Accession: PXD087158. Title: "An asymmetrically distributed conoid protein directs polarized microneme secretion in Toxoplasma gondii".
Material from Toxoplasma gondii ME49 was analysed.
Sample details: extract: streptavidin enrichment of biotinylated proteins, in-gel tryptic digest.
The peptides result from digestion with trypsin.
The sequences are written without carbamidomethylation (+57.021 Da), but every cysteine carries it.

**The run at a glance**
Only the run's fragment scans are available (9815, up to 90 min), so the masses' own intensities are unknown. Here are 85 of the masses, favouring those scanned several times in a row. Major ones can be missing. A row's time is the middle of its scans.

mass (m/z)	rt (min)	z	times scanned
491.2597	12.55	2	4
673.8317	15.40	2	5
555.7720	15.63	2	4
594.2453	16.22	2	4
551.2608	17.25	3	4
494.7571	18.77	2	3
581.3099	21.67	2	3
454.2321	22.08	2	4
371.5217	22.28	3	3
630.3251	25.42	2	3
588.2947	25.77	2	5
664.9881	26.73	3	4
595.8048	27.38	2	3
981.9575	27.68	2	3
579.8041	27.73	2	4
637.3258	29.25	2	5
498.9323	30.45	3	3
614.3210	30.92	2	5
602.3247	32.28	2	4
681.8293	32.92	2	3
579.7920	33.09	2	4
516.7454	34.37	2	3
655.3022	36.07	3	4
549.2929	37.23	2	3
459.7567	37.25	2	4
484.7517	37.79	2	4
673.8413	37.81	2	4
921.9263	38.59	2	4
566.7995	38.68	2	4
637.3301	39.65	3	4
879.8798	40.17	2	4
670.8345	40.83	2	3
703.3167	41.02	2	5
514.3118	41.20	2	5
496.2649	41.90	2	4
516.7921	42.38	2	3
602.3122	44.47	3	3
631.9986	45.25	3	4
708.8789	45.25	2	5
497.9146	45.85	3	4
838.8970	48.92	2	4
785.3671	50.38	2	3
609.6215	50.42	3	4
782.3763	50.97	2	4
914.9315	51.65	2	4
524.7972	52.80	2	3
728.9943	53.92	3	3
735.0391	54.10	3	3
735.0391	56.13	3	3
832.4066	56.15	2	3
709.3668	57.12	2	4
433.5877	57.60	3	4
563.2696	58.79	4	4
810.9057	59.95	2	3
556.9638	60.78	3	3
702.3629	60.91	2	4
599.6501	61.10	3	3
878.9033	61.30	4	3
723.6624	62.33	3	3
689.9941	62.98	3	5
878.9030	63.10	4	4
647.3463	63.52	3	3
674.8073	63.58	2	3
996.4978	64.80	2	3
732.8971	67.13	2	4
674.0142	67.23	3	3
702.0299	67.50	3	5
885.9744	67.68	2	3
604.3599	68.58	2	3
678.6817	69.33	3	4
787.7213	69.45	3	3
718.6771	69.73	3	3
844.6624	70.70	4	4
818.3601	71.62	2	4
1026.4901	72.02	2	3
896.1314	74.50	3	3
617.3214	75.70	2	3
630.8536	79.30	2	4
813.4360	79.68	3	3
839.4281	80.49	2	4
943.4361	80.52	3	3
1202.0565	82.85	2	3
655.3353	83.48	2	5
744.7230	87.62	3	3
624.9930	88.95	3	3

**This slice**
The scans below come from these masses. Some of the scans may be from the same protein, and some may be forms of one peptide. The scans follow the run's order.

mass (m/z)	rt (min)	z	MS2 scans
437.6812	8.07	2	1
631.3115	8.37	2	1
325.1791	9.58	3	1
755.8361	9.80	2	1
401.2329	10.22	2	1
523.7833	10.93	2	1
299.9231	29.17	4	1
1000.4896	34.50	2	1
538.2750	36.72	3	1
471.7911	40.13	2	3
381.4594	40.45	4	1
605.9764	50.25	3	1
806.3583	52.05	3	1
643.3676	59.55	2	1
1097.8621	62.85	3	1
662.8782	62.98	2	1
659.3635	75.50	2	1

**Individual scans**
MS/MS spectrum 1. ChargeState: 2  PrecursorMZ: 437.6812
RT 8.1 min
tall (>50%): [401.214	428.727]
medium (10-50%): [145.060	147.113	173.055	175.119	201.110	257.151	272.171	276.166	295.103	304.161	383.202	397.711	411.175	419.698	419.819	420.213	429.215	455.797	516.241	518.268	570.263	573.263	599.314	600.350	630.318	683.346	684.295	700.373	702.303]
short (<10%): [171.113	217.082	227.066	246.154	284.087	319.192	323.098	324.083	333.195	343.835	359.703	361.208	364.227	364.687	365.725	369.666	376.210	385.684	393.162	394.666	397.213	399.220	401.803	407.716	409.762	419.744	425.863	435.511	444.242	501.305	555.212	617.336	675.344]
Peaks accounted for: a2 145.06, b2 173.06, y1 175.12, b3-18 284.09, y2 304.16, y3-18 383.20, y3 401.21, y4 516.24, y5 573.26, y6-18 684.30, y6 702.30
Match: GDEGDPER
Estimated confidence: confident
Protein: AP2 domain transcription factor AP2XI-2 (AP2XI2, A0A125YJB8)

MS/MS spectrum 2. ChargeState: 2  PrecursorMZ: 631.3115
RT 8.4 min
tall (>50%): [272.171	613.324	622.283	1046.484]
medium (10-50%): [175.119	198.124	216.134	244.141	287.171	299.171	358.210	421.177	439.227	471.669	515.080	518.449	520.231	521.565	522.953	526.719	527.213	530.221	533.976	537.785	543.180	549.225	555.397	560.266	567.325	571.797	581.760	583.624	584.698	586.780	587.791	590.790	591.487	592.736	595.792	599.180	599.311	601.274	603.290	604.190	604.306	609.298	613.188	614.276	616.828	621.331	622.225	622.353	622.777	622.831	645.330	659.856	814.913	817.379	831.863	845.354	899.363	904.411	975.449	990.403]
Peaks accounted for: y1 175.12, b2-18 198.12, b2 216.13, y2-18 244.14, b3 287.17, b4 358.21, b6 560.27, y13^2 587.79, y7 645.33, y9 817.38, y10 904.41, y11 975.45, y12 1046.48
Match: SKAASDGPSAAGSR
Estimated confidence: confident
Protein: AP2 domain transcription factor AP2XI-2 (AP2XI2, A0A125YJB8)

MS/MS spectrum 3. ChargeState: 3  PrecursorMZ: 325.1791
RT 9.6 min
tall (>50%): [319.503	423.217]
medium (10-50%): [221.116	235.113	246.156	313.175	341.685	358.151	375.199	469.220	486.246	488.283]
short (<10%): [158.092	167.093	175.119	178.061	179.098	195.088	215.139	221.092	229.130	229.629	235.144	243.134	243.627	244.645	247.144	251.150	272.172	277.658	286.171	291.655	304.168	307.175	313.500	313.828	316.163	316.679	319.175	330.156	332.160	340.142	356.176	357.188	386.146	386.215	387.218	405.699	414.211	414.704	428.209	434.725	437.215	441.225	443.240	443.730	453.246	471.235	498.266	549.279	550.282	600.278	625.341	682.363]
Peaks accounted for: y1-17 158.09, internal GH-28 167.09, y1 175.12, y3-18^2 179.10, internal GH 195.09, internal LE-28 215.14, internal YG 221.09, y2-17 229.13, b4-17^2 235.11, internal LE 243.13, b4^2 243.63, y4^2 244.65, y2 246.16, internal HL 251.15, b5-17^2 291.66, y5-18^2 304.17, y5^2 313.18, parent-18^3 319.18, parent-17^3 319.50, b3-17 332.16, y6^2 341.69, b6-17^2 356.18, y3-18 357.19, internal YGH 358.15, y3 375.20, y7-18^2 414.21, y7-17^2 414.70, y7^2 423.22, internal GHLE 437.22, b4-17 469.22, internal YGHL 471.24, b4 486.25, y4 488.28, y5 625.34, y6 682.36
Match: KYGHLEAR
Estimated confidence: confident
Protein: AP2 domain transcription factor AP2XI-2 (AP2XI2, A0A125YJB8)

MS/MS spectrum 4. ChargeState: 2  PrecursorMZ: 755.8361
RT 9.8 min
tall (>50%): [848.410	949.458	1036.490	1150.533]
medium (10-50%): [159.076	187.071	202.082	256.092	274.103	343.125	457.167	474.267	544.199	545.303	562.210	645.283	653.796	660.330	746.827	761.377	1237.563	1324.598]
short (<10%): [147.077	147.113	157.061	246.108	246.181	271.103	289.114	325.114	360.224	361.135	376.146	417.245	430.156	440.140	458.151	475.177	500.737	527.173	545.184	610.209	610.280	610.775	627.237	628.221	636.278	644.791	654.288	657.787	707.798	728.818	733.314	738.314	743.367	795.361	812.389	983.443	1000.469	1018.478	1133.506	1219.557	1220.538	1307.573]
Peaks accounted for: y1 147.11, a2 159.08, b2 187.07, internal SN 202.08, a3 246.11, y2 246.18, b3-18 256.09, internal SSN-18 271.10, b3 274.10, internal SSN 289.11, b4-18 343.13, y3 360.22, b4 361.14, internal SSNS 376.15, y4 417.25, b5-18 457.17, b5-17 458.15, y5 474.27, b5 475.18, b6-18 544.20, b6-17 545.18, y6 545.30, b6 562.21, y13-18^2 610.28, y13-17^2 610.78, y14-18^2 653.80, y14-17^2 654.29, y7 660.33, y8-18 743.37, parent-18^2 746.83, y8 761.38, y9 848.41, y10 949.46, y11-18 1018.48, y11 1036.49, y12-17 1133.51, y12 1150.53, y13-18 1219.56, y13-17 1220.54, y13 1237.56, y14-17 1307.57, y14 1324.60
Match: DASSNSTSTDAGGNVK
Estimated confidence: confident
Protein: AP2 domain transcription factor AP2XI-2 (AP2XI2, A0A125YJB8)

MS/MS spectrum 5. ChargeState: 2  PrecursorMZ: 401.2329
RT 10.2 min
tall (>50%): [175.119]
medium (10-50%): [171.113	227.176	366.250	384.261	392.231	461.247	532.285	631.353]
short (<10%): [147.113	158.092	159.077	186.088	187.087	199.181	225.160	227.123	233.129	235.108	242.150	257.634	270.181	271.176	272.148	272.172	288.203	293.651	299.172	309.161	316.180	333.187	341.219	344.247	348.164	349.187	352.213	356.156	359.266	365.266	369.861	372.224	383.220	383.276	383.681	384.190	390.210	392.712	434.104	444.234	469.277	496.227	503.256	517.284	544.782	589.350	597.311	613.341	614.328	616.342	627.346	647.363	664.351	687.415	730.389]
Peaks accounted for: y1-17 158.09, b2 171.11, y1 175.12, internal VAA 242.15, b3 270.18, y6^2 316.18, b4 341.22, y3 390.21, parent-18^2 392.23, y4 461.25, y5 532.29, y6-18 613.34, y6-17 614.33, b7 627.35, y6 631.35
Match: AVVAATNR
Estimated confidence: confident
Protein: Rhoptry neck protein RON5 (RON5, S8ERS3)

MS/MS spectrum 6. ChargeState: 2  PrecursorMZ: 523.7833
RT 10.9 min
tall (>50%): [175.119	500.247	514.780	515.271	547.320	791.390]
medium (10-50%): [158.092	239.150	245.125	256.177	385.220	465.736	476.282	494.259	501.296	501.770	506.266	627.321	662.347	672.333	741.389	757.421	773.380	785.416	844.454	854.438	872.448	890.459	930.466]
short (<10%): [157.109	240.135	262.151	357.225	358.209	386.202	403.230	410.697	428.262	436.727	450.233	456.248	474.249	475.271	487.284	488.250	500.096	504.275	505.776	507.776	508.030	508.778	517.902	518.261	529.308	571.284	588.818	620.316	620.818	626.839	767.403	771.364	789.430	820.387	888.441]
Peaks accounted for: y1-18 157.11, y1-17 158.09, y1 175.12, b2-17 239.15, y2-17 245.13, b2 256.18, y2 262.15, a3 357.23, y3-17 358.21, b3 385.22, b8^2 436.73, y8-17^2 465.74, y8^2 474.25, y4 476.28, b4 500.25, parent-18^2 514.78, parent-17^2 515.27, y5-18 529.31, y5 547.32, b5 571.28, y6 662.35, b6 672.33, a7 757.42, b7-18 767.40, y7-18 773.38, b7 785.42, y7 791.39, a8 844.45, b8-18 854.44, b8 872.45, y8-17 930.47
Match: VREDATLSR
Estimated confidence: confident
Protein: AP2 domain transcription factor AP2XI-2 (AP2XI2, A0A125YJB8)

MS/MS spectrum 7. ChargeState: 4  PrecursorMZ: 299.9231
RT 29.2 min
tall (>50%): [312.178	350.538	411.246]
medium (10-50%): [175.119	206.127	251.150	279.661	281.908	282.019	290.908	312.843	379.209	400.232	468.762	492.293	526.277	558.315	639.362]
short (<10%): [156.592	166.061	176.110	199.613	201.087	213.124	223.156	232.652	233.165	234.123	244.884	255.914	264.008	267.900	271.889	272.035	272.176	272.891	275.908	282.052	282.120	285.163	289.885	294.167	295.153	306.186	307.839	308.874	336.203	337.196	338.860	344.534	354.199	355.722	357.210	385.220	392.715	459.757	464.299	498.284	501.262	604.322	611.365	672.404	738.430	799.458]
Peaks accounted for: y2^2 156.59, y1 175.12, b3^2 199.61, y3^2 206.13, internal LH-28 223.16, a2 233.17, internal LH 251.15, y4^2 279.66, y2-18 294.17, y2-17 295.15, y2 312.18, y8^3 312.84, y5^2 336.20, y9^3 350.54, internal LHGA 379.21, y7^2 400.23, y3 411.25, y8^2 468.76, a5 498.28, b5 526.28, y4 558.32, a6 611.37, b6 639.36, y7 799.46
Match: FLHGAIFVHR
Estimated confidence: confident
Protein: Ubiquitin-like domain-containing protein (TGME49_278780, S8ESJ2)

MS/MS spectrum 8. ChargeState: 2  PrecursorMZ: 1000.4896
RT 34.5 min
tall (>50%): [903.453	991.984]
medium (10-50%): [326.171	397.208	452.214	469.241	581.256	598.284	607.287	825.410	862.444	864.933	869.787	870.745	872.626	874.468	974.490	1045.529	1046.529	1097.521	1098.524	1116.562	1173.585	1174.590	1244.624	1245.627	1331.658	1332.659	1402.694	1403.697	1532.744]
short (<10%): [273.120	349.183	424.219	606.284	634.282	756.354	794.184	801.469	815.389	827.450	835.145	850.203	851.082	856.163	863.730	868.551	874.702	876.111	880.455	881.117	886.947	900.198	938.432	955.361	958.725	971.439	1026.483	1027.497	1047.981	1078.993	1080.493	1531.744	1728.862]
Peaks accounted for: b3 273.12, internal PVE 326.17, y3 349.18, internal PVEA 397.21, b5-17 452.21, b5 469.24, b6-17 581.26, b6 598.28, y5 606.28, b8 756.35, y8 903.45, y9 974.49, parent-17^2 991.98, b12 1026.48, y10 1045.53, b13-17 1080.49, b13 1097.52, y11 1116.56, y12 1173.59, y13 1244.62, y13 M+1 1245.63, y14 1331.66, y14 M+1 1332.66, y15 1402.69, y15 M+1 1403.70, y16 1531.74
Match: QGSPVEASAGAAAPSLQESSR
Estimated confidence: confident
Protein: AP2 domain transcription factor AP2XI-2 (AP2XI2, A0A125YJB8)

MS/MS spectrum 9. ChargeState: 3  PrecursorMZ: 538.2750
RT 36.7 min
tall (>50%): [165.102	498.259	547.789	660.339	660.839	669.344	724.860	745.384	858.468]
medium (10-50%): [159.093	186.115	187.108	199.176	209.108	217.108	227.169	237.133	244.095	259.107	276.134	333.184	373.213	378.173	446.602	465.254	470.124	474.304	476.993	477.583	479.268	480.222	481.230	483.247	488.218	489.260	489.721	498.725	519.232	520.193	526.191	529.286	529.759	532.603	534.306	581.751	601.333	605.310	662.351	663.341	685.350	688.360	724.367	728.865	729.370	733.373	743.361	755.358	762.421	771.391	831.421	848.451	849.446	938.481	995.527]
Peaks accounted for: internal VH 237.13, b2-17 259.11, b2 276.13, y3 373.21, b6^2 378.17, internal QDVH 480.22, y9-18^2 489.26, y9^2 498.26, parent-17^3 532.60, y5 601.33, y11^2 605.31, y12-18^2 660.34, y12-17^2 660.84, y12^2 669.34, y6 688.36, y13-18^2 724.37, y13-17^2 724.86, y13^2 733.37, y7 745.38, b6 755.36, y8 858.47, y9 995.53
Match: FQQDVHLGSLDRPT
Estimated confidence: confident
Protein: ER membrane protein complex subunit 3 (TGME49_230100, A0A125YFK0)

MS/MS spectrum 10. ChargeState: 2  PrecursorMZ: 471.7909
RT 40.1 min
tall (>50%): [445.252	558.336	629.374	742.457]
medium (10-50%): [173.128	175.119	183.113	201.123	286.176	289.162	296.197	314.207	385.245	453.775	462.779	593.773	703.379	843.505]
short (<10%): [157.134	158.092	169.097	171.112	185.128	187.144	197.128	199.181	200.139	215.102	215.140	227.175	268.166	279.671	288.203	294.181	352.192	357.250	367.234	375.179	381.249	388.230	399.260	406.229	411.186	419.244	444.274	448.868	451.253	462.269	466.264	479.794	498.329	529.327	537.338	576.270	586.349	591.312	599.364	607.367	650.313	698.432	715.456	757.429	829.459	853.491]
Peaks accounted for: internal LA-28 157.13, y1-17 158.09, internal LG 171.11, a2 173.13, y1 175.12, b2-18 183.11, internal LA 185.13, internal TL-28 187.14, internal TL-18 197.13, b2 201.12, internal TL 215.14, internal TLA-18 268.17, y6^2 279.67, internal TLA 286.18, y3 289.16, b3-18 296.20, b3 314.21, a4 357.25, b4-18 367.23, b4 385.25, y4 388.23, internal TLAL 399.26, y5 445.25, b5 498.33, b6-18 537.34, y6 558.34, y7 629.37, y8 742.46, y9 843.51
Match: VTLALGVGGR
Estimated confidence: confident
Protein: AP2 domain transcription factor AP2XI-2 (AP2XI2, A0A125YJB8)

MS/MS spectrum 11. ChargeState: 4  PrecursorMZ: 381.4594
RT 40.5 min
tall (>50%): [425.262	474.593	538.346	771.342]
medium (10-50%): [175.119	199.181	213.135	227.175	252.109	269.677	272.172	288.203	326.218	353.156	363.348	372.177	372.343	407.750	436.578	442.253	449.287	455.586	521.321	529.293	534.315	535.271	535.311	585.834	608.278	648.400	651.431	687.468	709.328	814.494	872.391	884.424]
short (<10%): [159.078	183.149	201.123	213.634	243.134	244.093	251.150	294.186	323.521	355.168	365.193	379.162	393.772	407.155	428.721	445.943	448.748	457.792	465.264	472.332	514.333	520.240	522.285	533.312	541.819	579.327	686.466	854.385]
Peaks accounted for: b2 159.08, y1 175.12, internal II-28 199.18, y3^2 213.14, y3^2 M+1 213.63, internal II 227.18, internal GAD 244.09, internal HL 251.15, internal GGH 252.11, y4^2 269.68, y6^3 272.17, y2 288.20, y5^2 326.22, b4 353.16, b8^2 355.17, internal GGHL 365.19, internal GADY 407.16, y6^2 407.75, y3 425.26, y11^3 436.58, y12^3 455.59, y7^2 465.26, y13^3 474.59, y4-17 521.32, y9^2 529.29, y4 538.35, y10^2 585.83, y5 651.43, b8 709.33, y6 814.49, b9-18 854.39, b9 872.39
Match: TGGHLGADYIIHLR
Estimated confidence: confident
Protein: Rhoptry neck protein RON5 (RON5, S8ERS3)

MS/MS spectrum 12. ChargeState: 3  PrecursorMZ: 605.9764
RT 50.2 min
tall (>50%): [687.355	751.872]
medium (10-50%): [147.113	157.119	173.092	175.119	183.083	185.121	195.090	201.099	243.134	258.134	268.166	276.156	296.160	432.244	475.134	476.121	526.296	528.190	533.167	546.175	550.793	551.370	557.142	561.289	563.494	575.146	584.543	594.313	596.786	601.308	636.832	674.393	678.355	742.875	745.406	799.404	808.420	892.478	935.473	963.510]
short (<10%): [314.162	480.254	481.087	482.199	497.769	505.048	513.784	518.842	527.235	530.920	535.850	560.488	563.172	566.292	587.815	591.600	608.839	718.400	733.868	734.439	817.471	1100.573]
Peaks accounted for: y1 147.11, a2 173.09, internal LE 243.13, y2 276.16, b3-18 296.16, y4 432.24, y10^2 550.79, y5 561.29, y11^2 601.31, y12^2 636.83, y13-18^2 678.36, y13^2 687.36, y14-18^2 742.88, y7 745.41, y14^2 751.87, y15-18^2 799.40, y15^2 808.42, y8 892.48, y9 963.51, y10 1100.57
Match: EALETATHAFALEGVEK
Estimated confidence: confident
Protein: ER membrane protein complex subunit 3 (TGME49_230100, A0A125YFK0)

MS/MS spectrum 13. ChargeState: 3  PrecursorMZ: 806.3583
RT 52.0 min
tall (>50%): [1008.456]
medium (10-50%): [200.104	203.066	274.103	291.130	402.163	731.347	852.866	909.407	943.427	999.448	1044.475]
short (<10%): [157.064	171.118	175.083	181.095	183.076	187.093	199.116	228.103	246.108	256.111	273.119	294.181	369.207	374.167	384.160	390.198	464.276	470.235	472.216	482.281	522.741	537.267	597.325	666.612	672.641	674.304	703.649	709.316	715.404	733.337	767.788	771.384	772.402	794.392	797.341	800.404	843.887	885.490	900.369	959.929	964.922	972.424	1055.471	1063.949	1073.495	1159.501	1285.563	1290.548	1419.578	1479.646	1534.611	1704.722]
Peaks accounted for: internal AQ 200.10, b2 203.07, a3 246.11, b3 274.10, a4 374.17, y4 390.20, b4 402.16, y9^2 472.22, y10^2 522.74, y5 537.27, internal PTLGLD 597.33, y7 731.35, y16^2 852.87, y17^2 909.41, y9 943.43, y18^2 959.93, y19-18^2 999.45, y19^2 1008.46, y10 1044.48, y11 1159.50, y12 1290.55, y13 1419.58, y14 1534.61, y16 1704.72
Match: SDAQPTLGLDEMDTPDGHFGGEK
Estimated confidence: confident
Protein: AP2 domain transcription factor AP2XI-2 (AP2XI2, A0A125YJB8)

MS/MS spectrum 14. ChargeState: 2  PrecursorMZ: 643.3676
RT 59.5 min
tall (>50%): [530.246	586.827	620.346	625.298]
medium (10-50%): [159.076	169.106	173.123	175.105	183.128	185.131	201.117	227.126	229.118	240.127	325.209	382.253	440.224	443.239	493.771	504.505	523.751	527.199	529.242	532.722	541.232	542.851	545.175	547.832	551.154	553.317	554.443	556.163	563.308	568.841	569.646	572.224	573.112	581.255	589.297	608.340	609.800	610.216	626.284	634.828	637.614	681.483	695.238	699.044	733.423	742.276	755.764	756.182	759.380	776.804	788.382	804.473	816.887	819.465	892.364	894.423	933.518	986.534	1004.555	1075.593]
Peaks accounted for: y9-18^2 493.77, y11^2 586.83, y5 620.35, y7 804.47, y8 933.52, y9-18 986.53, y9 1004.56, y10 1075.59
Match: LPAAEALGIQFR
Estimated confidence: confident
Protein: VTC domain-containing protein (TGME49_299080, S8GSS4)

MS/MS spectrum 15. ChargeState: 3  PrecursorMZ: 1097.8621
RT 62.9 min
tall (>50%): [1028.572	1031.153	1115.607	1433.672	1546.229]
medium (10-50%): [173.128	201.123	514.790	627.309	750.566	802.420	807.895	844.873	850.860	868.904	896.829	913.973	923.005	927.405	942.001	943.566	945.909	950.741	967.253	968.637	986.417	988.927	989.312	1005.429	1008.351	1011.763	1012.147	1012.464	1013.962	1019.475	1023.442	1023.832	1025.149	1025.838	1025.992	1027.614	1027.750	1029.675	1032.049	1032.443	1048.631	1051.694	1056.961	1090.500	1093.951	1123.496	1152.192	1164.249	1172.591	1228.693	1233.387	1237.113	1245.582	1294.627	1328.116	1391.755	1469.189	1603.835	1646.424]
Peaks accounted for: a2 173.13, b2 201.12, y9^2 514.79, y14^2 802.42, b15^2 844.87, y26^3 1012.15, b18-18^2 1023.44, y9 1028.57, y27^3 1031.15, b18^2 1032.44, y10 1115.61, b20-18^2 1123.50, y20^2 1172.59, y11 1228.69, y21^2 1237.11, y22^2 1294.63, y12 1391.76, y24^2 1433.67, y25^2 1469.19, y27^2 1546.23, y14 1603.84
Match: TVGPADYDEERPEQTPDYLSPTDVVTLQR
Estimated confidence: fairly confident
Protein: Rhoptry neck protein RON5 (RON5, S8ERS3)

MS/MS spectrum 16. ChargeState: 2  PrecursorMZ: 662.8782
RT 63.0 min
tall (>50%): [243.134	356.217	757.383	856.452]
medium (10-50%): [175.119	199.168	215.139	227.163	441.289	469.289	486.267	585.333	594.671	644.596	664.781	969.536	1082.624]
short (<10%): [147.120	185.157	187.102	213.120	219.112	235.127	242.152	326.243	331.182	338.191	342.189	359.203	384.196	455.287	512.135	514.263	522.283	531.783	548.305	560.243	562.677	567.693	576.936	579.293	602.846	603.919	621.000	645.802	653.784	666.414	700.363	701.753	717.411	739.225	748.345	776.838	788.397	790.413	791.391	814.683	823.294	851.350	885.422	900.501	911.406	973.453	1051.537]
Peaks accounted for: y1 175.12, a2 215.14, b2 243.13, internal LLV 326.24, b3 356.22, internal ELLV 455.29, y4 486.27, y5 585.33, y6 700.36, y7 757.38, y8 856.45, y9 969.54, y10 1082.62
Match: LELLVGDVPVDR
Estimated confidence: confident
Protein: Ubiquitin-like domain-containing protein (TGME49_278780, S8ESJ2)

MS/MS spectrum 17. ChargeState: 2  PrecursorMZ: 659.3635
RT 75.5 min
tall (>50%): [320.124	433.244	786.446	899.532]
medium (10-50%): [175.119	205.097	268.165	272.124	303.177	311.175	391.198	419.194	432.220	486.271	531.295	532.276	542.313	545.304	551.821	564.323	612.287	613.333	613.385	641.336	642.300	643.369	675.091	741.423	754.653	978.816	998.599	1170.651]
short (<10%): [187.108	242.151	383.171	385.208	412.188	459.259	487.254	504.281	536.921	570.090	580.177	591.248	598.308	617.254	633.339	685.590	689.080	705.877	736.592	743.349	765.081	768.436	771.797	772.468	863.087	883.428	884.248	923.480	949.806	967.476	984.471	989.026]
Peaks accounted for: y1 175.12, b2 205.10, internal GDV 272.12, y2 303.18, b3 320.12, internal GDVL 385.21, a4 391.20, b4 419.19, y3 432.22, a5 504.28, b5 532.28, y4 545.30, y6-18 768.44, y6 786.45, y7 899.53, y8 998.60, y10 1170.65
Match: FGDVLQLLEQR
Estimated confidence: confident
Protein: GPN-loop GTPase (TGME49_285720, S8GGU9)

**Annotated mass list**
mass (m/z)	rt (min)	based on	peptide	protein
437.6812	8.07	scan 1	GDEGDPER	AP2XI2
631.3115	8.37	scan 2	SKAASDGPSAAGSR	AP2XI2
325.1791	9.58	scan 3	KYGHLEAR	AP2XI2
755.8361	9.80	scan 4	DASSNSTSTDAGGNVK	AP2XI2
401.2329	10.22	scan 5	AVVAATNR	RON5
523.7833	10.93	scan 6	VREDATLSR	AP2XI2
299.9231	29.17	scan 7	FLHGAIFVHR	Ubiquitin-like domain-containing protein (S8ESJ2)
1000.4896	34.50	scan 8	QGSPVEASAGAAAPSLQESSR	AP2XI2
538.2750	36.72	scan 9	FQQDVHLGSLDRPT	ER membrane protein complex subunit 3 (A0A125YFK0)
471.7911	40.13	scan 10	VTLALGVGGR	AP2XI2
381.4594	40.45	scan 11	TGGHLGADYIIHLR	RON5
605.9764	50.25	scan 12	EALETATHAFALEGVEK	ER membrane protein complex subunit 3 (A0A125YFK0)
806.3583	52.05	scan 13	SDAQPTLGLDEMDTPDGHFGGEK	AP2XI2
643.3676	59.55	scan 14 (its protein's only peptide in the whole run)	LPAAEALGIQFR	VTC domain-containing protein (S8GSS4) (rests on one peptide)
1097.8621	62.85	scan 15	TVGPADYDEERPEQTPDYLSPTDVVTLQR	RON5
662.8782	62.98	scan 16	LELLVGDVPVDR	Ubiquitin-like domain-containing protein (S8ESJ2)
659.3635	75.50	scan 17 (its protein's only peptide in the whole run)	FGDVLQLLEQR	GPN-loop GTPase (S8GGU9) (rests on one peptide)

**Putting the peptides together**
- Scans 1, 2, 3, 4, 6, 8, 10 and 13: 8 peptides of AP2 domain transcription factor AP2XI-2 (AP2XI2, A0A125YJB8). These scans cover residues 1990-1997, 2015-2030, 2041-2069, 2119-2128, 2182-2204, 2212-2220 and 2222-2235 of its 2243 residues.
- Scans 5, 11 and 15: 3 peptides of Rhoptry neck protein RON5 (RON5, S8ERS3). These scans cover residues 174-202, 593-606 and 1039-1046 of its 1702 residues.
- Scans 7 and 16: 2 peptides of Ubiquitin-like domain-containing protein (TGME49_278780, S8ESJ2). These scans cover residues 140-149 and 183-194 of its 433 residues.
- Scans 9 and 12: 2 peptides of ER membrane protein complex subunit 3 (TGME49_230100, A0A125YFK0). These scans cover residues 251-267 and 273-286 of its 286 residues.